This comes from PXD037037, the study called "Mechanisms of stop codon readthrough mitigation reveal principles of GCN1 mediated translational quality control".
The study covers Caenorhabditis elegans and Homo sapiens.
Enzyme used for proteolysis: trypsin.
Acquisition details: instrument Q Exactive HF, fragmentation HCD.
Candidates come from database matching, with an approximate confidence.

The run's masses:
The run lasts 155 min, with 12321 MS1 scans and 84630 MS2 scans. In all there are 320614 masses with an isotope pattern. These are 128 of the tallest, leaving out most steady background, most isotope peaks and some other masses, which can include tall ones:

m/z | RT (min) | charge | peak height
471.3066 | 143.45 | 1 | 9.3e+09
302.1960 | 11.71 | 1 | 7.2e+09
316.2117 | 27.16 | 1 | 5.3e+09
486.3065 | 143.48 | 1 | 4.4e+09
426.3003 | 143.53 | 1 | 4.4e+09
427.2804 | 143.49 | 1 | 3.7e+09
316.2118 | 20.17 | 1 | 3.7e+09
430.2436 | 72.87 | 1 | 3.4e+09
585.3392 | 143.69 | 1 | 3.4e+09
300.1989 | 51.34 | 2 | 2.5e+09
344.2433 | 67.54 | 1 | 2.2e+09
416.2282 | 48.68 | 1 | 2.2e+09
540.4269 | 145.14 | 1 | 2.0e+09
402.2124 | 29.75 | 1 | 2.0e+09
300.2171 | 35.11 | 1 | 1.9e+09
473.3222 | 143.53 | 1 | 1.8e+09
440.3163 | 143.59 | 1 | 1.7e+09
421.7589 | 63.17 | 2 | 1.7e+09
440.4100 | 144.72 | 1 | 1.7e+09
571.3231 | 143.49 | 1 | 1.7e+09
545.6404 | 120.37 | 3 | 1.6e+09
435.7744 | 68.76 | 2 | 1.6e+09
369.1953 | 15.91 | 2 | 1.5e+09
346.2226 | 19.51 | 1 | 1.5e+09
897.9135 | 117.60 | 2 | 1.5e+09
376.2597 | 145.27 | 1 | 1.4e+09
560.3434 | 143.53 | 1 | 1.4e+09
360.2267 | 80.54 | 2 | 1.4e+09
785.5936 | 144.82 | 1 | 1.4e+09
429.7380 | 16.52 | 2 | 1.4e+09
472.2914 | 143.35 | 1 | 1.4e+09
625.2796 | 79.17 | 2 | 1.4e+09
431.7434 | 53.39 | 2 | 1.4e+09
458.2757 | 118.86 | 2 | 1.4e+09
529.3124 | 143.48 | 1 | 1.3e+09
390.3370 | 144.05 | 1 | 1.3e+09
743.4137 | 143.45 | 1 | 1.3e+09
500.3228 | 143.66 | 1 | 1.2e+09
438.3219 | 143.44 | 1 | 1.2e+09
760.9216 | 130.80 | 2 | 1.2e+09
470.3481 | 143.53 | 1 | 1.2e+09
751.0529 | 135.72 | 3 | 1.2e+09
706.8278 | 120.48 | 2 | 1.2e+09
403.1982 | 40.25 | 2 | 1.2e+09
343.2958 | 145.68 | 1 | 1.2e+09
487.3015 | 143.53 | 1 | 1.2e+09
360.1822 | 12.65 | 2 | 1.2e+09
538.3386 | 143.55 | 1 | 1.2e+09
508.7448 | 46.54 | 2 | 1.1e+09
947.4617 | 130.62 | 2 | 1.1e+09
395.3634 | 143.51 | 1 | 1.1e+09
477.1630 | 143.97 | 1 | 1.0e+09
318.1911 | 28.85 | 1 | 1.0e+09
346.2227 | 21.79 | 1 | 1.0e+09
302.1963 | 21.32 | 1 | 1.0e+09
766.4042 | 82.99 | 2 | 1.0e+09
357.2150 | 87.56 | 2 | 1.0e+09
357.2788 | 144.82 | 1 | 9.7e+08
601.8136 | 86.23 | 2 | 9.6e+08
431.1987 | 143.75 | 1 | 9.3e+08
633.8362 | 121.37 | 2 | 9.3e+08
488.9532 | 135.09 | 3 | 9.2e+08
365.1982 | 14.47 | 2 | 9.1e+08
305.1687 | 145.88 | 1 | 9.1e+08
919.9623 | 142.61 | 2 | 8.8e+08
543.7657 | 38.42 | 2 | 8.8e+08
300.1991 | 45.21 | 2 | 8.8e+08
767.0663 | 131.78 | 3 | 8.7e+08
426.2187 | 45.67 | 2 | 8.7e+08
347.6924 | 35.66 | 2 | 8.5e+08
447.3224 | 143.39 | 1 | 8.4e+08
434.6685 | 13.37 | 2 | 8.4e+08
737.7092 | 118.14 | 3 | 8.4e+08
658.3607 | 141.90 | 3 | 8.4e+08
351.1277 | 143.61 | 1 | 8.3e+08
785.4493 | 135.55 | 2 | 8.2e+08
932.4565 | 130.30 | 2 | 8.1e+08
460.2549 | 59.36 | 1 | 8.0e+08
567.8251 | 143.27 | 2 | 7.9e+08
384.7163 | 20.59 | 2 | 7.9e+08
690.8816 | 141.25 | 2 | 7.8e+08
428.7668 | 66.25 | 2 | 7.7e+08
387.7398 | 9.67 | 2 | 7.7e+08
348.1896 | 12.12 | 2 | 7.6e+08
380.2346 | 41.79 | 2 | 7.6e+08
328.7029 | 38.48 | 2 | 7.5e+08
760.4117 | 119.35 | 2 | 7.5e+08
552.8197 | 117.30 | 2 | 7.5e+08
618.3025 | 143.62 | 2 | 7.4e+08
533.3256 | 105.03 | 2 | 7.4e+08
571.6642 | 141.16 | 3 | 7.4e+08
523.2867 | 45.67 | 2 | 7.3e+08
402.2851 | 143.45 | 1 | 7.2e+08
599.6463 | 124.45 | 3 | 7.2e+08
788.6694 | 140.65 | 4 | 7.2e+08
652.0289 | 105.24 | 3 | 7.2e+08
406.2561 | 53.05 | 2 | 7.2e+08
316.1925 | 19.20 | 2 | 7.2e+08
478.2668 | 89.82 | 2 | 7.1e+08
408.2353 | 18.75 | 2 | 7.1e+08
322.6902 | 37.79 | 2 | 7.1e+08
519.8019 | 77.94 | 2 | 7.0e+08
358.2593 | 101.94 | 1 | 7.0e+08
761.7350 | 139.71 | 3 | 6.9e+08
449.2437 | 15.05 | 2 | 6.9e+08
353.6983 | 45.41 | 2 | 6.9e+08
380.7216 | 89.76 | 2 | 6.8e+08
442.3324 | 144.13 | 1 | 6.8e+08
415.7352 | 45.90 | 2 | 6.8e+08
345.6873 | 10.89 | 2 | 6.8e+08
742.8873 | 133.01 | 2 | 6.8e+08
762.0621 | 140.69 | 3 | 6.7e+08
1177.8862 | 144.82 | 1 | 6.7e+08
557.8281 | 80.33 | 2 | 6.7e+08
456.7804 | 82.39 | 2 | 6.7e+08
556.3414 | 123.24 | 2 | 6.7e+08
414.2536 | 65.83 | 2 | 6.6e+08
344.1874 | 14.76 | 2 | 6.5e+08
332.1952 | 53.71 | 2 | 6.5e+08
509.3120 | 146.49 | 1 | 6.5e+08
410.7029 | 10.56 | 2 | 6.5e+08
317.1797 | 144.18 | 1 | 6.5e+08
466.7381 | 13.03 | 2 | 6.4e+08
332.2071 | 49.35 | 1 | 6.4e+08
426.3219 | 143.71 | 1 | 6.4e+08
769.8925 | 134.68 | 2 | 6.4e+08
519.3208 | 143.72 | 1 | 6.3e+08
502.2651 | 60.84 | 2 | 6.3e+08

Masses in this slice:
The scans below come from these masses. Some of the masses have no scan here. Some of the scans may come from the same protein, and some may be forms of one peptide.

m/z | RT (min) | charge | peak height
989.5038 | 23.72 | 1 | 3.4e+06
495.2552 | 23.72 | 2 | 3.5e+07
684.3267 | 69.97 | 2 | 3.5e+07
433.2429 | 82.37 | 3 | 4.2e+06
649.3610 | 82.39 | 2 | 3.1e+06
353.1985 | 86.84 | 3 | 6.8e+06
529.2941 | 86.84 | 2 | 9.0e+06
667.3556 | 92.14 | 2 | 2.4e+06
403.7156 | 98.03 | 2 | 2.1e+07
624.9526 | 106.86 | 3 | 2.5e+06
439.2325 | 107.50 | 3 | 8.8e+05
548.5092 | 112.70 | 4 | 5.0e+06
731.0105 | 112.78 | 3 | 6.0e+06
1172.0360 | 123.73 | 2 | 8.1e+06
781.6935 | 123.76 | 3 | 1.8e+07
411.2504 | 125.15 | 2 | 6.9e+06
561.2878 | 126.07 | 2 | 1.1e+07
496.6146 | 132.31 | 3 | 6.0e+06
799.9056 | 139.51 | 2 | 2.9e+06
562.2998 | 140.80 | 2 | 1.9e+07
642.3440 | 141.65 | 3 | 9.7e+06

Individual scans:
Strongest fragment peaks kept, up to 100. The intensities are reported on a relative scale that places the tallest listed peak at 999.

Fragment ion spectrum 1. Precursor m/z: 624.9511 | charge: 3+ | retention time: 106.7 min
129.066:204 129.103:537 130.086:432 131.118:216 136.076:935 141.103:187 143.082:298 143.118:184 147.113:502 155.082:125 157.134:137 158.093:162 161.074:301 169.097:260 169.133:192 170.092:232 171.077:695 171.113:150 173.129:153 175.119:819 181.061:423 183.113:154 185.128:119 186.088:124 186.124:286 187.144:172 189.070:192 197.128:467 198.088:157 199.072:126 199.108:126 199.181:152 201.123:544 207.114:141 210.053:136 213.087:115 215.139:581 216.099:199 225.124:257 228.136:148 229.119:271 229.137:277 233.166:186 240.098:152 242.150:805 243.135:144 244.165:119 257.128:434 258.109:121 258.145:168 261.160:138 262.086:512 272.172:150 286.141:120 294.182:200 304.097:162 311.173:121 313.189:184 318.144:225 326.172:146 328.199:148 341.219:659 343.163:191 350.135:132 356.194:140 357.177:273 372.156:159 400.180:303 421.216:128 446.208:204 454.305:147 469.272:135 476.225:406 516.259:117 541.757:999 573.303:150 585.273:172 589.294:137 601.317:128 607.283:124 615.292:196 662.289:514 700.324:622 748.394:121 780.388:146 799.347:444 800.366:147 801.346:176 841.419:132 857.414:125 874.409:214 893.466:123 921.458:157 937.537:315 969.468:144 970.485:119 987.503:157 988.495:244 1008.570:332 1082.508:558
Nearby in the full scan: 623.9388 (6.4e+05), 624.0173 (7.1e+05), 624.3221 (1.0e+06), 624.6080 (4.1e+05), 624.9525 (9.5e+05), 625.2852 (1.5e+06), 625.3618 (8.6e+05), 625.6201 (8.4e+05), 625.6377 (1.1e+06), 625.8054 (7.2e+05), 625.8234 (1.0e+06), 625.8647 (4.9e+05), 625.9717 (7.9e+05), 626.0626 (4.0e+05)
Ranking: none found

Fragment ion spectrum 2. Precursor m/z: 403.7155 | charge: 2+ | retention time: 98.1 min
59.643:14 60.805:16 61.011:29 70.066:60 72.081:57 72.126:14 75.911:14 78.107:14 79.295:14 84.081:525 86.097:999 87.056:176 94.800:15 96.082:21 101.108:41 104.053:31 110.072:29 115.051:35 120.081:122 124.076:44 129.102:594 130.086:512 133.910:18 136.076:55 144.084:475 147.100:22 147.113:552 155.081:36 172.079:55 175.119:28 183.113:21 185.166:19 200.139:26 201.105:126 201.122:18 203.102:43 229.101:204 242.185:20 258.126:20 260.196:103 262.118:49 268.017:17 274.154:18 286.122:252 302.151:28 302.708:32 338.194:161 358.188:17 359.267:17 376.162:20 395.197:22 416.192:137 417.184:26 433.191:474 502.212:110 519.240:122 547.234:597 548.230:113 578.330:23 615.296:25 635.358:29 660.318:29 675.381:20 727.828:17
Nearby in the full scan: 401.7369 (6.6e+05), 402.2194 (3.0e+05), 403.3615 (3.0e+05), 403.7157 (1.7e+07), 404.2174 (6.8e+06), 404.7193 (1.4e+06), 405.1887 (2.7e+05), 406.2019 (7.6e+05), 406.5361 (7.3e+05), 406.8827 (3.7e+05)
Ranking: {"NFGGGNIK": "likely, 70%"}
Protein: T cell receptor alpha variable 40 (TRAV40, A0A0B4J280, Homo sapiens), if the peptide is right
Interpreted peaks: 147.113 [y1]; 260.196 [y2]; 262.118 [b2]; 376.162 [b4]; 433.191 [b5]; 547.234 [b6]; 660.318 [b7]; 129.102 [y1-H2O]; 130.086 [y1-NH3]; 242.185 [y2-H2O]; 87.056 [a1]; 395.197 [precursor-NH3^2+]; 115.051 [int(GG)]; 84.081 [immonium K-NH3]; 86.097 [immonium L/I]; 101.108 [immonium K]; 120.081 [immonium F]

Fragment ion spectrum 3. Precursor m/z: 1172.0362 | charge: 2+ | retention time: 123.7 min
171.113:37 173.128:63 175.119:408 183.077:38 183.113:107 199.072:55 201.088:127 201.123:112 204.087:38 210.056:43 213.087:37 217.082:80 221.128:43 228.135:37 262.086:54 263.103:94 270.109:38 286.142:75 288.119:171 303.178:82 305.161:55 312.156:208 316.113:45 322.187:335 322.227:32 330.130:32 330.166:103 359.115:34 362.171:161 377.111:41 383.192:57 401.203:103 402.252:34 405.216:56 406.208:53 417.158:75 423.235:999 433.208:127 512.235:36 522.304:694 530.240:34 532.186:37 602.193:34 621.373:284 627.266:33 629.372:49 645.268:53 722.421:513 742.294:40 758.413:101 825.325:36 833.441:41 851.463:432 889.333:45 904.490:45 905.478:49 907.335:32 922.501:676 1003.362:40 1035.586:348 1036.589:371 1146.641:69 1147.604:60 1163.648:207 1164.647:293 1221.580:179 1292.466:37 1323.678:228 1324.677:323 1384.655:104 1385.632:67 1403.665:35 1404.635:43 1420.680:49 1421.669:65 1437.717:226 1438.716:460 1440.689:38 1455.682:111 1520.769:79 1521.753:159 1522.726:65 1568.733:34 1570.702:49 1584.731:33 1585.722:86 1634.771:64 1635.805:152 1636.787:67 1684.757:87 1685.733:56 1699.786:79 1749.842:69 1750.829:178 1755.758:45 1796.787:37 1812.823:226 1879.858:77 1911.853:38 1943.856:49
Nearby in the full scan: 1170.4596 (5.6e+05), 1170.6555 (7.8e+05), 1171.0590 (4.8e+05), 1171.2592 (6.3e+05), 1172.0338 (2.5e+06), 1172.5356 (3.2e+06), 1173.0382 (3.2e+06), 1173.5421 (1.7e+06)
Ranking: {"LSEAEDNM(ox)NC(cam)QLAETVVTFR": "near certain, 99%"}
Protein: Small nuclear ribonucleoprotein Sm D3 (snr-1, Q17348)
Interpreted peaks: 175.119 [y1]; 322.187 [y2]; 423.235 [y3]; 522.304 [y4]; 621.373 [y5]; 722.421 [y6]; 851.463 [y7]; 922.501 [y8]; 1035.586 [y9]; 1163.648 [y10]; 1323.678 [y11]; 1437.717 [y12]; 201.123 [b2]; 330.166 [b3]; 401.203 [b4]; 530.240 [b5]; 645.268 [b6]; 305.161 [y2-NH3]; 406.208 [y3-NH3]; 904.490 [y8-H2O]; 905.478 [y8-NH3]; 1420.680 [y12-NH3]; 1796.787 [y15-NH3]; 183.113 [b2-H2O]; 312.156 [b3-H2O]; 383.192 [b4-H2O]; 512.235 [b5-H2O]; 627.266 [b6-H2O]; 742.294 [b7-NH3]; 889.333 [b8-NH3]; 1003.362 [b9-NH3]; 173.128 [a2]; 183.077 [int(EA-H2O)]; 199.072 [int(SE-H2O)]; 201.088 [int(EA)]; 217.082 [int(SE)]; 262.086 [int(NM(ox))]; 270.109 [int(SEA-H2O)]; 288.119 [int(SEA)]; 316.113 [int(AED)]; 330.130 [int(EAE)]; 377.111 [int(DNM(ox))]; 1036.589 [y9 iso1]; 1164.647 [y10 iso1]; 1324.677 [y11 iso1]

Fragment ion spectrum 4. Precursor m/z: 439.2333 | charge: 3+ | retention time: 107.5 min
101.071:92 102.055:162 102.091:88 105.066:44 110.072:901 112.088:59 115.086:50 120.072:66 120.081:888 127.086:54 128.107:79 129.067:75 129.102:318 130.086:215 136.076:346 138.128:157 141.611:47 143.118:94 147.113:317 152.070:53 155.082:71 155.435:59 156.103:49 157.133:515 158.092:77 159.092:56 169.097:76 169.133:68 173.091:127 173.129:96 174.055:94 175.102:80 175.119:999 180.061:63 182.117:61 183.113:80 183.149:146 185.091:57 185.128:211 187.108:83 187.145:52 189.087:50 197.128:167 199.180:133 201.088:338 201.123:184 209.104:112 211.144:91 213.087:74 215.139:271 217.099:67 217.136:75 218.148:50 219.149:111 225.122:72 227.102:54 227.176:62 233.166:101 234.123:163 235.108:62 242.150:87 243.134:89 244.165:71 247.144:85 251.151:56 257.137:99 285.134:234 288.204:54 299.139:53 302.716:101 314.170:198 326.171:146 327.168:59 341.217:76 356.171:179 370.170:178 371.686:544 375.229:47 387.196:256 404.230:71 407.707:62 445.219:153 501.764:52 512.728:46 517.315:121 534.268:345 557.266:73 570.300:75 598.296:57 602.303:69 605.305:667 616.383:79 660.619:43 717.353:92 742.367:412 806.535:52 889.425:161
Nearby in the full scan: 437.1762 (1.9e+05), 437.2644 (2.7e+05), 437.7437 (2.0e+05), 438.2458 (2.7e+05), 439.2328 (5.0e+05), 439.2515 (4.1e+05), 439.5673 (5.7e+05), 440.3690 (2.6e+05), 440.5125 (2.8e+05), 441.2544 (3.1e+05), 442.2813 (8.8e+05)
Ranking: {"LAEIFHAFPDR": "near certain, 99%"}
Protein: DRIM domain-containing protein (utp-20, Q19545)
Interpreted peaks: 175.119 [y1]; 387.196 [y3]; 534.268 [y4]; 605.305 [y5]; 742.367 [y6]; 371.686 [y6^2+]; 889.425 [y7]; 445.219 [y7^2+]; 501.764 [y8^2+]; 185.128 [b2]; 314.170 [b3]; 158.092 [y1-NH3]; 370.170 [y3-NH3]; 157.133 [a2]; 173.091 [int(AE-CO)]; 185.091 [int(PD-CO)]; 201.088 [int(AE)]; 209.104 [int(HA)]; 213.087 [int(PD)]; 215.139 [int(EI-CO)]; 225.122 [int(EI-H2O)]; 243.134 [int(EI)]; 257.137 [int(FH-CO)]; 285.134 [int(FH)]; 356.171 [int(FHA)]; 102.055 [immonium E]; 110.072 [immonium H]; 112.088 [immonium R-NH3]; 120.081 [immonium F]

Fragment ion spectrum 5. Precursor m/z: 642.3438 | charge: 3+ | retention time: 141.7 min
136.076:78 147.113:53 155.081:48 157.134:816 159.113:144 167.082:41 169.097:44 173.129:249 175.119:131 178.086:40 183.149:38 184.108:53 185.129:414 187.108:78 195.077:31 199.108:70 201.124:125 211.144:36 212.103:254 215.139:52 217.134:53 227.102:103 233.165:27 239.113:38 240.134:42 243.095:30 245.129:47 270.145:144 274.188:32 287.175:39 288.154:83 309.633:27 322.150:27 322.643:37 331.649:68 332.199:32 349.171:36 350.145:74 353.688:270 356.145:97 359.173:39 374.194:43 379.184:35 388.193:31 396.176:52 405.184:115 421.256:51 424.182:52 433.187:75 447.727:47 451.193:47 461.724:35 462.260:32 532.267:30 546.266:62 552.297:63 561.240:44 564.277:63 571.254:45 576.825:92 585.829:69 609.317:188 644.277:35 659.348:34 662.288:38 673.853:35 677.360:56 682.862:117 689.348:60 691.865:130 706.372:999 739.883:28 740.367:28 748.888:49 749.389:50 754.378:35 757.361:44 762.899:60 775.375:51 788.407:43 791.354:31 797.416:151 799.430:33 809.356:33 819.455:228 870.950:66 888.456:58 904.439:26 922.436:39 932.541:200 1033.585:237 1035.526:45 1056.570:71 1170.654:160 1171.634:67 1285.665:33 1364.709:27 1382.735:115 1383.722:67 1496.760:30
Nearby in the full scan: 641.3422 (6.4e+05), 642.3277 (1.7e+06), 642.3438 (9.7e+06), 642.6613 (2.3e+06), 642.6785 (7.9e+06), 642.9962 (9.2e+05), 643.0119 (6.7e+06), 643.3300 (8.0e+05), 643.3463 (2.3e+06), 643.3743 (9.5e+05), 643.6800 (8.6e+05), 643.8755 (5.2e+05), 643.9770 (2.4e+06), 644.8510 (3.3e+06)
Ranking: {"SLSIPEELGTVTHVLSDK": "very likely, 90%"}
Protein: Phospholipid-transporting ATPase (tat-4, Q7JPE3)
Interpreted peaks: 147.113 [y1]; 349.171 [y3]; 462.260 [y4]; 799.430 [y7]; 1056.570 [y10]; 762.899 [y14^2+]; 819.455 [y15^2+]; 201.124 [b2]; 288.154 [b3]; 1364.709 [b13]; 682.862 [b13^2+]; 576.825 [y11-NH3^2+]; 754.378 [y14-NH3^2+]; 270.145 [b3-H2O]; 609.317 [b6-H2O]; 673.853 [b13-H2O^2+]; 173.129 [a2]

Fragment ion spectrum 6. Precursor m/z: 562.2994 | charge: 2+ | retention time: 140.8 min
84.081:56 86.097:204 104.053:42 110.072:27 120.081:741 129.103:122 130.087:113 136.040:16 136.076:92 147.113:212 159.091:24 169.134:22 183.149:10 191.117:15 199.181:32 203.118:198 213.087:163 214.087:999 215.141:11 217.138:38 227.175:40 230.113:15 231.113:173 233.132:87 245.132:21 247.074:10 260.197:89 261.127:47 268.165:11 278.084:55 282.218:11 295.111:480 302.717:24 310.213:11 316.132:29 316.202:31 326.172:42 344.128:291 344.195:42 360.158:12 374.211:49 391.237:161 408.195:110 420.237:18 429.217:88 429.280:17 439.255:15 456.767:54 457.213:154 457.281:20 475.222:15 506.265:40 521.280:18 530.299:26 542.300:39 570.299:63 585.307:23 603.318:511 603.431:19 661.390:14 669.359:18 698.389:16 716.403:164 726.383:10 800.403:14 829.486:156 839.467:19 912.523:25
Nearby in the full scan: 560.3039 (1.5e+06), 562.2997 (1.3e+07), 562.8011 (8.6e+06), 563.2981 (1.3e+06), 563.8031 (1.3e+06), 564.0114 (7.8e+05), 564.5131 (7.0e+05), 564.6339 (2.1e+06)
Ranking: {"FM(ox)ILPDMLK": "near certain, 99%"}
Protein: Small nuclear ribonucleoprotein Sm D3 (snr-1, Q17348)
Interpreted peaks: 147.113 [y1]; 260.197 [y2]; 391.237 [y3]; 506.265 [y4]; 603.318 [y5]; 716.403 [y6]; 829.486 [y7]; 295.111 [b2]; 408.195 [b3]; 521.280 [b4]; 129.103 [y1-H2O]; 130.087 [y1-NH3]; 374.211 [y3-NH3]; 585.307 [y5-H2O]; 698.389 [y6-H2O]; 912.523 [y8-CH4SO]; 231.113 [b2-CH4SO]; 344.195 [b3-CH4SO]; 457.281 [b4-CH4SO]; 669.359 [b6-CH4SO]; 800.403 [b7-CH4SO]; 530.299 [precursor-CH4SO^2+]; 199.181 [int(IL-CO)]; 213.087 [int(PD)]; 217.138 [int(ML-CO)]; 227.175 [int(IL)]; 233.132 [int(M(ox)I-CO)]; 245.132 [int(ML)]; 247.074 [int(DM)]; 261.127 [int(M(ox)I)]; 326.172 [int(LPD)]; 344.128 [int(PDM)]; 360.158 [int(DML)]; 439.255 [int(ILPD)]; 457.213 [int(LPDM)]; 84.081 [immonium K-NH3]; 86.097 [immonium L/I]; 104.053 [immonium M]; 120.081 [immonium F]

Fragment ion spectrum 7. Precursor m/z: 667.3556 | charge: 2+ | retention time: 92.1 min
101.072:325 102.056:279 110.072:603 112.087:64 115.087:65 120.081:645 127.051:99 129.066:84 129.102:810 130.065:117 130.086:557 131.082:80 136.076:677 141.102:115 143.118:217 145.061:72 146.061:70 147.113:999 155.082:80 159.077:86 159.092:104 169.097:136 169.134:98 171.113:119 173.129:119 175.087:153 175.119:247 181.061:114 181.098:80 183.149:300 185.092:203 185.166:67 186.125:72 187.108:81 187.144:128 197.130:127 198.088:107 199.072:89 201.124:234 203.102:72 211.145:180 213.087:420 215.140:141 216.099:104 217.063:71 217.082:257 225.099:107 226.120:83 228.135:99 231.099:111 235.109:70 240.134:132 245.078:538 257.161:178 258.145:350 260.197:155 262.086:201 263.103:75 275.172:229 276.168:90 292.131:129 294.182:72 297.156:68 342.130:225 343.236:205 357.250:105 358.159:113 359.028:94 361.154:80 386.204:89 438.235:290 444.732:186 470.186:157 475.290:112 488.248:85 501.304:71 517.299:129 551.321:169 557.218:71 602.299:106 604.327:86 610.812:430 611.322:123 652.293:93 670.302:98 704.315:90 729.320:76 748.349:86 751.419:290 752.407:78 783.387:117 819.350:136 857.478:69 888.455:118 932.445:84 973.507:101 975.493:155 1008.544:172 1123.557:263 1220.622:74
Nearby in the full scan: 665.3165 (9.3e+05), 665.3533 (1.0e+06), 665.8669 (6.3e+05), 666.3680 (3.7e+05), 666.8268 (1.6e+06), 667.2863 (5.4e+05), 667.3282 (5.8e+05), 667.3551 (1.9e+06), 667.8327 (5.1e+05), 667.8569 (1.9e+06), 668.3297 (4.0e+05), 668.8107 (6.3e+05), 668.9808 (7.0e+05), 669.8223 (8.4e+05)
Ranking: {"LPDEQSLLYQK": "near certain, 99%"}
Protein: Tetraspanin-21 (tsp-21, Q5WRN1)
Interpreted peaks: 147.113 [y1]; 275.172 [y2]; 438.235 [y3]; 551.321 [y4]; 1008.544 [y8]; 1123.557 [y9]; 1220.622 [y10]; 610.812 [y10^2+]; 211.145 [b2]; 670.302 [b6]; 783.387 [b7]; 129.102 [y1-H2O]; 130.086 [y1-NH3]; 257.161 [y2-H2O]; 258.145 [y2-NH3]; 602.299 [y10-NH3^2+]; 652.293 [b6-H2O]; 183.149 [a2]; 342.130 [int(PDE)]; 470.186 [int(PDEQ)]; 557.218 [int(PDEQS)]; 101.072 [immonium Q]; 102.056 [immonium E]; 136.076 [immonium Y]

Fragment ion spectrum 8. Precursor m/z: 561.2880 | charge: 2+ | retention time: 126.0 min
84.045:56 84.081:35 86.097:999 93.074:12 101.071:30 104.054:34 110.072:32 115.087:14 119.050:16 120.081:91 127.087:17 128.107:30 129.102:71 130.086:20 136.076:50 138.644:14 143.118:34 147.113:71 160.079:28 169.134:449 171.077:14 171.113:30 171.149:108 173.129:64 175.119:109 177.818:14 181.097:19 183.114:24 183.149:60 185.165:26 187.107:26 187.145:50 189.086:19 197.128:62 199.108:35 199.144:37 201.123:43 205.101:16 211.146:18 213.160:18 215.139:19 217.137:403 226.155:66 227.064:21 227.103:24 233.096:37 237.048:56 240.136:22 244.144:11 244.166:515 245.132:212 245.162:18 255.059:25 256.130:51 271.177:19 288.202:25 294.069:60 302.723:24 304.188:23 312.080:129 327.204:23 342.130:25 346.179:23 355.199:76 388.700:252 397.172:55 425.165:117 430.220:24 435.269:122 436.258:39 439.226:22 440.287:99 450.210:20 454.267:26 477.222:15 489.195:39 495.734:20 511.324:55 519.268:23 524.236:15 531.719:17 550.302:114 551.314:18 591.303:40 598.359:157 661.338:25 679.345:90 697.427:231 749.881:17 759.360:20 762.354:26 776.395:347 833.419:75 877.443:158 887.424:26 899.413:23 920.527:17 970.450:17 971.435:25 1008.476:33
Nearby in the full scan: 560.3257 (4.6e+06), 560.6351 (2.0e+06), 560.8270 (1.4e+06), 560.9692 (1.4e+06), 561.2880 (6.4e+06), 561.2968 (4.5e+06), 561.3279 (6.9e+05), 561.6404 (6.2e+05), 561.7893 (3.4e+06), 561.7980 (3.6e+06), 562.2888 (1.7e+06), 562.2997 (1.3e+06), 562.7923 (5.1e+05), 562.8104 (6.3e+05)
Ranking: {"LMTPEDFIR": "near certain, 99%"}
Protein: Probable calcium-binding mitochondrial carrier K02F3.2 (K02F3.2, Q21153)
Interpreted peaks: 175.119 [y1]; 288.202 [y2]; 435.269 [y3]; 550.302 [y4]; 679.345 [y5]; 776.395 [y6]; 388.700 [y6^2+]; 877.443 [y7]; 439.226 [y7^2+]; 1008.476 [y8]; 245.132 [b2]; 346.179 [b3]; 271.177 [y2-NH3]; 661.338 [y5-H2O]; 759.360 [y6-NH3]; 430.220 [y7-H2O^2+]; 495.734 [y8-H2O^2+]; 217.137 [a2]; 171.113 [int(TP-CO)]; 181.097 [int(TP-H2O)]; 199.108 [int(TP)]; 205.101 [int(MT-CO)]; 227.103 [int(PE)]; 233.096 [int(MT)]; 342.130 [int(PED)]; 489.195 [int(PEDF)]; 84.045 [immonium E-H2O]; 86.097 [immonium L/I]; 104.054 [immonium M]; 120.081 [immonium F]

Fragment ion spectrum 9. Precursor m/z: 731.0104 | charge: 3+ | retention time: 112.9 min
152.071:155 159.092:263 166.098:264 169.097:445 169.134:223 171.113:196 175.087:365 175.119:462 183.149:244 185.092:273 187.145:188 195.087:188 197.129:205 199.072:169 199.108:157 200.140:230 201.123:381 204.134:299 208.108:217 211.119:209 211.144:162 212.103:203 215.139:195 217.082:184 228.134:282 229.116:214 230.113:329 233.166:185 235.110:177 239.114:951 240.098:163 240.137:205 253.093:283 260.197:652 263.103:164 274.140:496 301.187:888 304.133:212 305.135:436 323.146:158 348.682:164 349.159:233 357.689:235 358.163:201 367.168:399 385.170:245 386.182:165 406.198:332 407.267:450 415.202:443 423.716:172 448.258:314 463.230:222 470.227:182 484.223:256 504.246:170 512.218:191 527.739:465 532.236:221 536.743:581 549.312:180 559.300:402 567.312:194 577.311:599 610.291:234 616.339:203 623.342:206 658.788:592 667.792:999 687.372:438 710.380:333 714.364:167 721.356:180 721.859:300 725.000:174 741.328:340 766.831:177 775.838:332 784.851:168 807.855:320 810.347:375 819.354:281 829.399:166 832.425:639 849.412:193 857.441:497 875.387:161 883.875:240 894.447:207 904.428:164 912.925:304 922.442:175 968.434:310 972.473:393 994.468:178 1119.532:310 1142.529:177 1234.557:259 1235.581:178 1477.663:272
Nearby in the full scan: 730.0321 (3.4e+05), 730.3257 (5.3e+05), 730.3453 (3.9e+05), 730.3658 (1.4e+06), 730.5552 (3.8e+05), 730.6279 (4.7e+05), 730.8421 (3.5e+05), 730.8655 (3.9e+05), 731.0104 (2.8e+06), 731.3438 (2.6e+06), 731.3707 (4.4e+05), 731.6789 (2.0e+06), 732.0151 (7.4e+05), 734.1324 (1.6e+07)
Ranking: {"HTQPLHDQDFDFSSEFIK": "near certain, 99%"}
Protein: Probable calcium-binding mitochondrial carrier K02F3.2 (K02F3.2, Q21153)
Interpreted peaks: 260.197 [y2]; 407.267 [y3]; 204.134 [y3^2+]; 623.342 [y5]; 710.380 [y6]; 857.441 [y7]; 972.473 [y8]; 1119.532 [y9]; 1234.557 [y10]; 1477.663 [y12]; 807.855 [y13^2+]; 912.925 [y15^2+]; 239.114 [b2]; 367.168 [b3]; 577.311 [b5]; 714.364 [b6]; 357.689 [b6^2+]; 829.399 [b7]; 415.202 [b7^2+]; 536.743 [b9^2+]; 667.792 [b11^2+]; 741.328 [b12^2+]; 784.851 [b13^2+]; 904.428 [y15-NH3^2+]; 968.434 [y16-NH3^2+]; 349.159 [b3-H2O]; 175.087 [b3-H2O^2+]; 559.300 [b5-H2O]; 348.682 [b6-H2O^2+]; 406.198 [b7-H2O^2+]; 470.227 [b8-H2O^2+]; 527.739 [b9-H2O^2+]; 658.788 [b11-H2O^2+]; 775.838 [b13-H2O^2+]; 819.354 [b14-H2O^2+]; 883.875 [b15-H2O^2+]; 211.119 [a2]; 549.312 [a5]; 725.000 [precursor-H2O^3+]; 183.149 [int(PL-CO)]; 199.072 [int(SE-H2O)]; 211.144 [int(PL)]; 212.103 [int(TQ-H2O)]; 217.082 [int(SE)]; 230.113 [int(TQ)]; 235.110 [int(FS)]; 253.093 [int(HD)]; 263.103 [int(DF)]; 463.230 [int(PLHD)]

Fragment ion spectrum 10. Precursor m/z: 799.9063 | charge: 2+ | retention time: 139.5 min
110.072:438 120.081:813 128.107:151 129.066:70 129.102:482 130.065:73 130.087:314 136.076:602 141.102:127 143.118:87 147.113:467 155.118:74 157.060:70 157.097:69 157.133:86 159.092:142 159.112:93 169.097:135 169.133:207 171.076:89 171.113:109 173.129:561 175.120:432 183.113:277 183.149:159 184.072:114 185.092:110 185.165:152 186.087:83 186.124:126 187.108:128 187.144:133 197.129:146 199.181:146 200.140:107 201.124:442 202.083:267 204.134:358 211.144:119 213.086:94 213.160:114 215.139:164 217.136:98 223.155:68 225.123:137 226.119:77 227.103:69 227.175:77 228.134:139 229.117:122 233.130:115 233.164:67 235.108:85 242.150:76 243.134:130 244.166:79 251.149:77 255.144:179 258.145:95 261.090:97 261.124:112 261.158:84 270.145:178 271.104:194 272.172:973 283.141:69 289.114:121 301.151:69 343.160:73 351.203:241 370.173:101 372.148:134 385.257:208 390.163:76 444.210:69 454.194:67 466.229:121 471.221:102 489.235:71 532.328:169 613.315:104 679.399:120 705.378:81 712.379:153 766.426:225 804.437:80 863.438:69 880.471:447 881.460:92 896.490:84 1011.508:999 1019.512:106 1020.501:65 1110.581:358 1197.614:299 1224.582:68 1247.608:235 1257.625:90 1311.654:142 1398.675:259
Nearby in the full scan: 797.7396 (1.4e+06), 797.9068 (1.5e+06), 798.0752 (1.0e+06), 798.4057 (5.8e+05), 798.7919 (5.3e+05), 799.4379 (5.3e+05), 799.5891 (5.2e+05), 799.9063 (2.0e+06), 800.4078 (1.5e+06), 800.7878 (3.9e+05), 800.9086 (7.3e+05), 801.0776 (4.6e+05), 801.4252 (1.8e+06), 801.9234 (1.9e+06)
Ranking: {"MEINRDFLIDFGK selected as M+1": "very likely, 85%"}
Protein: Methanethiol oxidase (semo-1, Q9XXF9)
Interpreted peaks: 147.113 [y1]; 204.134 [y2]; 351.203 [y3]; 466.229 [y4]; 261.090 [b2]; 1247.608 [b10]; 129.102 [y1-H2O]; 130.087 [y1-NH3]; 186.124 [y2-H2O]; 187.108 [y2-NH3]; 120.081 [immonium F]

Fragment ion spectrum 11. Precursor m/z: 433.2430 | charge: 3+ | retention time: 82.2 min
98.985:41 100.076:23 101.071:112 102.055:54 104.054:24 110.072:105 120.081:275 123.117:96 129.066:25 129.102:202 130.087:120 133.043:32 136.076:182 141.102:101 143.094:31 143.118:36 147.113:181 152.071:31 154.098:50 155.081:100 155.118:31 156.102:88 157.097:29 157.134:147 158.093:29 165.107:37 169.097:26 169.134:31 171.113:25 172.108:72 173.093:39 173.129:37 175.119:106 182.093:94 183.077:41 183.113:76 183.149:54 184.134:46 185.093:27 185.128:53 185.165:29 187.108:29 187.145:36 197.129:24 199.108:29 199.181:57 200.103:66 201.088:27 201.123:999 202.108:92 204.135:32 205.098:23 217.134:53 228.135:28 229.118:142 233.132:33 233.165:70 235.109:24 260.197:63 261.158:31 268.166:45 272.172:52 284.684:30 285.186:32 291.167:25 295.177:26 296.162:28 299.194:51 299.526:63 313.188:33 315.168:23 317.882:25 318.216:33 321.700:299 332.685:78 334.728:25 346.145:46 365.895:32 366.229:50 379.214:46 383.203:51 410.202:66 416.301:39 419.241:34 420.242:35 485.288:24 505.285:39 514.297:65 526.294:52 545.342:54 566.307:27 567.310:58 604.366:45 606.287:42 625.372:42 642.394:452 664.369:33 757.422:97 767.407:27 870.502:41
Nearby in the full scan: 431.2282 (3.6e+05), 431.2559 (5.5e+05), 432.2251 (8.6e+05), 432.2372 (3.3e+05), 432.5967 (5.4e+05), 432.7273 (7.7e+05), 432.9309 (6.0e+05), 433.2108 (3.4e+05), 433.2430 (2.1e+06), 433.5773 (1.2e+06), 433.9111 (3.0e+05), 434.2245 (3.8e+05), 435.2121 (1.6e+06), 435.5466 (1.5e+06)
Ranking: {"DIQAIDPERLK": "near certain, 99%"}
Protein: Probable calcium-binding mitochondrial carrier K02F3.2 (K02F3.2, Q21153)
Interpreted peaks: 147.113 [y1]; 260.197 [y2]; 416.301 [y3]; 545.342 [y4]; 642.394 [y5]; 321.700 [y5^2+]; 757.422 [y6]; 379.214 [y6^2+]; 870.502 [y7]; 229.118 [b2]; 129.102 [y1-H2O]; 130.087 [y1-NH3]; 625.372 [y5-NH3]; 313.188 [y5-NH3^2+]; 526.294 [y9-H2O^2+]; 410.202 [b4-H2O]; 201.123 [a2]; 383.203 [int(PER)]; 101.071 [immonium Q]; 102.055 [immonium E]

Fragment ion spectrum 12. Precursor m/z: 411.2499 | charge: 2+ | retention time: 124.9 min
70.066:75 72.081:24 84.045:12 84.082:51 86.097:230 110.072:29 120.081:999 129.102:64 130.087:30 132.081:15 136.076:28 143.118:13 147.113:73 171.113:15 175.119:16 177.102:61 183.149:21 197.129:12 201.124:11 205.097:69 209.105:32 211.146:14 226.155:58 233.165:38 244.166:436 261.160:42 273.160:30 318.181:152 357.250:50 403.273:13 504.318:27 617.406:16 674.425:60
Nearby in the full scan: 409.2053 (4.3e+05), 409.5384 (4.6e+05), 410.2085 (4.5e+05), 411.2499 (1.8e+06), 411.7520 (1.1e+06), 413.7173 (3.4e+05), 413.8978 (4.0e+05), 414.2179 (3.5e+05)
Ranking: {"FGLFLPK": "near certain, 99%"}
Protein: Probable calcium-binding mitochondrial carrier K02F3.2 (K02F3.2, Q21153)
Interpreted peaks: 147.113 [y1]; 244.166 [y2]; 357.250 [y3]; 504.318 [y4]; 617.406 [y5]; 674.425 [y6]; 205.097 [b2]; 318.181 [b3]; 129.102 [y1-H2O]; 130.087 [y1-NH3]; 226.155 [y2-H2O]; 177.102 [a2]; 143.118 [int(GL-CO)]; 171.113 [int(GL)]; 183.149 [int(LP-CO)]; 211.146 [int(LP)]; 233.165 [int(LF-CO)]; 261.160 [int(LF)]; 70.066 [immonium P]; 84.082 [immonium K-NH3]; 86.097 [immonium L/I]; 120.081 [immonium F]

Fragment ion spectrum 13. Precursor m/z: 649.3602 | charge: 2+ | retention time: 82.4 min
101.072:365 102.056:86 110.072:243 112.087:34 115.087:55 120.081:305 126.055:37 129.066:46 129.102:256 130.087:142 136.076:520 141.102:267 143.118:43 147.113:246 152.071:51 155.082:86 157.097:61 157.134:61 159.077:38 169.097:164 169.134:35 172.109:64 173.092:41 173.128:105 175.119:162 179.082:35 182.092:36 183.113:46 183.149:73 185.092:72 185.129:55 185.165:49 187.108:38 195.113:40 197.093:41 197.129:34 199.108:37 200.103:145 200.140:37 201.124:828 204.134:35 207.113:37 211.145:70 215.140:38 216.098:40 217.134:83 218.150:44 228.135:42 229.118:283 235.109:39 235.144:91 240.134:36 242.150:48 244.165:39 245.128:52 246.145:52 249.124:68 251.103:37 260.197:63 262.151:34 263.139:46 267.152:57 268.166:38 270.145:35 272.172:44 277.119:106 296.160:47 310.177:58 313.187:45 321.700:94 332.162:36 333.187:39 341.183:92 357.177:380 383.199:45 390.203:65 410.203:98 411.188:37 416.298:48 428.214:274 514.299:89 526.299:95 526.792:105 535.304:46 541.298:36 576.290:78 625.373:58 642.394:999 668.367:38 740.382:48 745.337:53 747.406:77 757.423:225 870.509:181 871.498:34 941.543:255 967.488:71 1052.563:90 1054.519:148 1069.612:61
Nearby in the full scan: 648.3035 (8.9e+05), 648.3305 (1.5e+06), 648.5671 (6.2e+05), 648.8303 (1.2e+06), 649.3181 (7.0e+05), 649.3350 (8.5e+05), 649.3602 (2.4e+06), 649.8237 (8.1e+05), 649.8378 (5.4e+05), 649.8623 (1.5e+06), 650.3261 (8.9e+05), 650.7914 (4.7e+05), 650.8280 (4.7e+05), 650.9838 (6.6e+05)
Same neutral mass as scan 11, in a different charge state and at about the same time. Shared peaks include that scan's b2, y1, y2, y3, y5, y5^2+, y6 and y7.
Ranking: {"DIQAIDPERLK": "near certain, 99%"}
Protein: Probable calcium-binding mitochondrial carrier K02F3.2 (K02F3.2, Q21153)
Interpreted peaks: 147.113 [y1]; 260.197 [y2]; 416.298 [y3]; 642.394 [y5]; 321.700 [y5^2+]; 757.423 [y6]; 870.509 [y7]; 941.543 [y8]; 535.304 [y9^2+]; 229.118 [b2]; 357.177 [b3]; 428.214 [b4]; 541.298 [b5]; 129.102 [y1-H2O]; 130.087 [y1-NH3]; 625.373 [y5-NH3]; 313.187 [y5-NH3^2+]; 526.299 [y9-H2O^2+]; 526.792 [y9-NH3^2+]; 410.203 [b4-H2O]; 411.188 [b4-NH3]; 201.124 [a2]; 157.134 [int(AI-CO)]; 172.109 [int(QA-CO)]; 185.129 [int(AI)]; 200.103 [int(QA)]; 242.150 [int(IQ)]; 101.072 [immonium Q]; 102.056 [immonium E]; 112.087 [immonium R-NH3]

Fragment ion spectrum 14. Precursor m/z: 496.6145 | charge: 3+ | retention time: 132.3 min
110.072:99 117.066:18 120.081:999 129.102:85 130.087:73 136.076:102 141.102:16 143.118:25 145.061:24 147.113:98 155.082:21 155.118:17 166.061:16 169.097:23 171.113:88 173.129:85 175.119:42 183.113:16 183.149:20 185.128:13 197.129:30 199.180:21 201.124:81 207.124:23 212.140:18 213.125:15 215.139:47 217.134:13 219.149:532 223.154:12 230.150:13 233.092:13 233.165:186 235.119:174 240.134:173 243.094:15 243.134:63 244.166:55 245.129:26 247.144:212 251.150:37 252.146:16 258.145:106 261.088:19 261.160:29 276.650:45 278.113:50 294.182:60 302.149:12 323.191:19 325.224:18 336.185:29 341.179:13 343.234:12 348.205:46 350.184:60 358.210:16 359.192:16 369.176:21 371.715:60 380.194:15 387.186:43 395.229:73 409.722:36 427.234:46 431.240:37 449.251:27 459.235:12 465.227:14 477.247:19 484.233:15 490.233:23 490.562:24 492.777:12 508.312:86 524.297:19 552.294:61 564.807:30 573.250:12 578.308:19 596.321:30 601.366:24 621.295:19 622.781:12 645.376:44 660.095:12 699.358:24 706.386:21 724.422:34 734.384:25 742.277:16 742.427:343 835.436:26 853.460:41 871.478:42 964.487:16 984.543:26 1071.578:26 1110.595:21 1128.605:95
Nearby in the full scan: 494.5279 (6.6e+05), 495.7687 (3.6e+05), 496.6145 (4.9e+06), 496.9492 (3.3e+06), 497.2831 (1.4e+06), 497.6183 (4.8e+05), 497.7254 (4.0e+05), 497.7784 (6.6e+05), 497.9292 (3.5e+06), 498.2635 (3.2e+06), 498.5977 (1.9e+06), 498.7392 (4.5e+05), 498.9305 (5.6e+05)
Ranking: {"VFIGSLEPHLTFK": "near certain, 99%"}
Protein: NeuRonal IGCAM (rig-1, H2KZQ5)
Interpreted peaks: 147.113 [y1]; 294.182 [y2]; 395.229 [y3]; 508.312 [y4]; 645.376 [y5]; 323.191 [y5^2+]; 742.427 [y6]; 371.715 [y6^2+]; 871.478 [y7]; 984.543 [y8]; 492.777 [y8^2+]; 1071.578 [y9]; 1128.605 [y10]; 564.807 [y10^2+]; 247.144 [b2]; 129.102 [y1-H2O]; 130.087 [y1-NH3]; 724.422 [y6-H2O]; 853.460 [y7-H2O]; 427.234 [y7-H2O^2+]; 1110.595 [y10-H2O]; 219.149 [a2]; 117.066 [int(GS-CO)]; 143.118 [int(IG-CO)]; 145.061 [int(GS)]; 171.113 [int(IG)]; 173.129 [int(SL-CO)]; 183.113 [int(SL-H2O)]; 197.129 [int(LT-H2O)]; 201.124 [int(SL)]; 207.124 [int(PH-CO)]; 215.139 [int(LT)]; 223.154 [int(HL-CO)]; 233.165 [int(FI-CO)]; 235.119 [int(PH)]; 240.134 [int(IGS-H2O)]; 243.134 [int(LE)]; 251.150 [int(HL)]; 258.145 [int(IGS)]; 261.160 [int(FI)]; 348.205 [int(PHL)]; 387.186 [int(GSLE)]; 449.251 [int(PHLT)]; 477.247 [int(LEPH)]; 596.321 [int(PHLTF)]; 110.072 [immonium H]; 120.081 [immonium F]

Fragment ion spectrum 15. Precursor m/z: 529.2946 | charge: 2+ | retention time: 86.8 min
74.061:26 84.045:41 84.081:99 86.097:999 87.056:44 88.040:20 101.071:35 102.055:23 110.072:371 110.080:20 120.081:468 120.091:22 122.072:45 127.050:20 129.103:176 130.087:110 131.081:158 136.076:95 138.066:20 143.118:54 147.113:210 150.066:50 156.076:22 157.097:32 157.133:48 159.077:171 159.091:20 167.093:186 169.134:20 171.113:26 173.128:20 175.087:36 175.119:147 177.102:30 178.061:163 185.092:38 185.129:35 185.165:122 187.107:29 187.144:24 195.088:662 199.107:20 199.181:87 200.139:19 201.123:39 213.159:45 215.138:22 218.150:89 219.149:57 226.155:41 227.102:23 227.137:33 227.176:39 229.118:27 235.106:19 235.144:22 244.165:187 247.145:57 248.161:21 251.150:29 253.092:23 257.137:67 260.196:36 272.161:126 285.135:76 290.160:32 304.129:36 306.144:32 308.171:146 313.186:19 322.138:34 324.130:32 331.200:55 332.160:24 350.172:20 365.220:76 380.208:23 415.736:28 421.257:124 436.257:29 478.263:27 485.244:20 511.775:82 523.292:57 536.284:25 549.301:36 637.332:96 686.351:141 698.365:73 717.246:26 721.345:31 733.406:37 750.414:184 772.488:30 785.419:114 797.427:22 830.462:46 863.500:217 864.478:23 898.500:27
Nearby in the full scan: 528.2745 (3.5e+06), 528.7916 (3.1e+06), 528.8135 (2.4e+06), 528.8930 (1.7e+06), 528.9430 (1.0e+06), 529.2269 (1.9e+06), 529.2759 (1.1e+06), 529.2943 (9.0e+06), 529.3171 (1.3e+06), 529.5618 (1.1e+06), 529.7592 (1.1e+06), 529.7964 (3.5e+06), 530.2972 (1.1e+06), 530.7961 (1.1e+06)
Ranking: {"GHLLTDFVR": "near certain, 99%"}
Protein: Probable calcium-binding mitochondrial carrier K02F3.2 (K02F3.2, Q21153)
Interpreted peaks: 175.119 [y1]; 536.284 [y4]; 750.414 [y6]; 863.500 [y7]; 195.088 [b2]; 308.171 [b3]; 421.257 [b4]; 637.332 [b6]; 290.160 [b3-H2O]; 167.093 [a2]; 187.144 [int(LT-CO)]; 199.181 [int(LL-CO)]; 215.138 [int(LT)]; 219.149 [int(FV-CO)]; 227.176 [int(LL)]; 247.145 [int(FV)]; 251.150 [int(HL)]; 74.061 [immonium T]; 86.097 [immonium L/I]; 88.040 [immonium D]; 110.072 [immonium H]; 120.081 [immonium F]

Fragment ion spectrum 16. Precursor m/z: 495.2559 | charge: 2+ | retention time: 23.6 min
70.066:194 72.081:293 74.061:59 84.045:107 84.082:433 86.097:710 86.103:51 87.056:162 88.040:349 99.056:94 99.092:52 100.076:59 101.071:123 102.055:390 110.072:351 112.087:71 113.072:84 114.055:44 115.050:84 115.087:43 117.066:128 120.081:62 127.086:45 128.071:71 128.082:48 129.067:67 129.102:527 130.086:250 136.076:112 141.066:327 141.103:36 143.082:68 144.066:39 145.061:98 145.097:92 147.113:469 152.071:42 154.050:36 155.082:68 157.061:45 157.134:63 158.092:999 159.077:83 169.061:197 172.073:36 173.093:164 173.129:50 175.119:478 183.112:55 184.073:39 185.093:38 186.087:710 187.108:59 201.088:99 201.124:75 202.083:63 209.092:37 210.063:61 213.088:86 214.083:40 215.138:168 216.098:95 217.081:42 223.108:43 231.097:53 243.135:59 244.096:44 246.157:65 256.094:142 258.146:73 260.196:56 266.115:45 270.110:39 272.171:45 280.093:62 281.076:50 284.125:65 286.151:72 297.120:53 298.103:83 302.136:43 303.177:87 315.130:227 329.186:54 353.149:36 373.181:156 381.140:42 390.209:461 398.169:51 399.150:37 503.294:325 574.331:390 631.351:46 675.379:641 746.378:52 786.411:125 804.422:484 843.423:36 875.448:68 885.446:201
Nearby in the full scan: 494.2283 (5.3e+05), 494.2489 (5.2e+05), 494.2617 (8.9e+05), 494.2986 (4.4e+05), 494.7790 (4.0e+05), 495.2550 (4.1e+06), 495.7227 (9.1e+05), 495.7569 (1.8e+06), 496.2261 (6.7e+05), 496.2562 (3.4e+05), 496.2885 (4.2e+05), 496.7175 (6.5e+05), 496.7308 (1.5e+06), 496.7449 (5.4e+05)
Ranking: {"NAETAISQR": "near certain, 99%"}
Protein: Probable calcium-binding mitochondrial carrier K02F3.2 (K02F3.2, Q21153)
Interpreted peaks: 175.119 [y1]; 303.177 [y2]; 390.209 [y3]; 503.294 [y4]; 574.331 [y5]; 675.379 [y6]; 804.422 [y7]; 186.087 [b2]; 315.130 [b3]; 286.151 [y2-NH3]; 373.181 [y3-NH3]; 329.186 [y6-H2O^2+]; 786.411 [y7-H2O]; 169.061 [b2-NH3]; 297.120 [b3-H2O]; 298.103 [b3-NH3]; 398.169 [b4-H2O]; 399.150 [b4-NH3]; 87.056 [a1]; 158.092 [a2]; 145.097 [int(TA-CO)]; 155.082 [int(TA-H2O)]; 173.093 [int(TA)]; 173.129 [int(IS-CO)]; 183.112 [int(IS-H2O)]; 201.088 [int(AE)]; 201.124 [int(IS)]; 213.088 [int(ET-H2O)]; 216.098 [int(SQ)]; 231.097 [int(ET)]; 284.125 [int(AET-H2O)]; 302.136 [int(AET)]; 74.061 [immonium T]; 84.045 [immonium E-H2O]; 86.097 [immonium L/I]; 101.071 [immonium Q]; 102.055 [immonium E]; 112.087 [immonium R-NH3]

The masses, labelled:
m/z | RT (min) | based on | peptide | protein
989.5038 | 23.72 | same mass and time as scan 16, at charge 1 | NAETAISQR | K02F3.2
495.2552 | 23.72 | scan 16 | NAETAISQR | K02F3.2
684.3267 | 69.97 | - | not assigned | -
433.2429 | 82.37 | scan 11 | DIQAIDPERLK | K02F3.2
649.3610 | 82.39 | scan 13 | DIQAIDPERLK | K02F3.2
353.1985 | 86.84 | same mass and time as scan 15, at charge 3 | GHLLTDFVR | K02F3.2
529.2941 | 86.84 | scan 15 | GHLLTDFVR | K02F3.2
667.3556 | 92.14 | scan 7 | LPDEQSLLYQK | tsp-21
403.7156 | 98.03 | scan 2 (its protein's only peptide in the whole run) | NFGGGNIK (uncertain) | TRAV40, if the peptide is right (rests on one peptide)
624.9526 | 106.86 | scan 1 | not assigned | -
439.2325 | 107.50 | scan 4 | LAEIFHAFPDR | utp-20
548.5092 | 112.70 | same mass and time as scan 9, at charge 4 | HTQPLHDQDFDFSSEFIK | K02F3.2
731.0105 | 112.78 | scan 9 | HTQPLHDQDFDFSSEFIK | K02F3.2
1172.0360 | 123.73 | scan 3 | LSEAEDNM(ox)NC(cam)QLAETVVTFR | snr-1
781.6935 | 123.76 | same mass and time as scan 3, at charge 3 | LSEAEDNM(ox)NC(cam)QLAETVVTFR | snr-1
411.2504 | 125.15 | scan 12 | FGLFLPK | K02F3.2
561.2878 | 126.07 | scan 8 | LMTPEDFIR | K02F3.2
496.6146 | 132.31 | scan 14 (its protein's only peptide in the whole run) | VFIGSLEPHLTFK | rig-1 (rests on one peptide)
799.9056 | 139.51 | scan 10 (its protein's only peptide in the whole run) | MEINRDFLIDFGK selected as M+1 | semo-1 (rests on one peptide)
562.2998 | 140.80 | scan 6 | FM(ox)ILPDMLK | snr-1
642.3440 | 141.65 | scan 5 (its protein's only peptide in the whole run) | SLSIPEELGTVTHVLSDK | tat-4 (rests on one peptide)

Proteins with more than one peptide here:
- Scans 3 and 6: 2 peptides of Small nuclear ribonucleoprotein Sm D3 (snr-1, Q17348). These scans cover residues 33-52 and 71-79 of its 136 residues.
- Scans 8, 9, 11, 12, 13, 15 and 16: 6 peptides of Probable calcium-binding mitochondrial carrier K02F3.2 (K02F3.2, Q21153). These scans cover residues 39-47, 74-82, 158-175, 232-240, 339-349 and 705-711 of its 716 residues.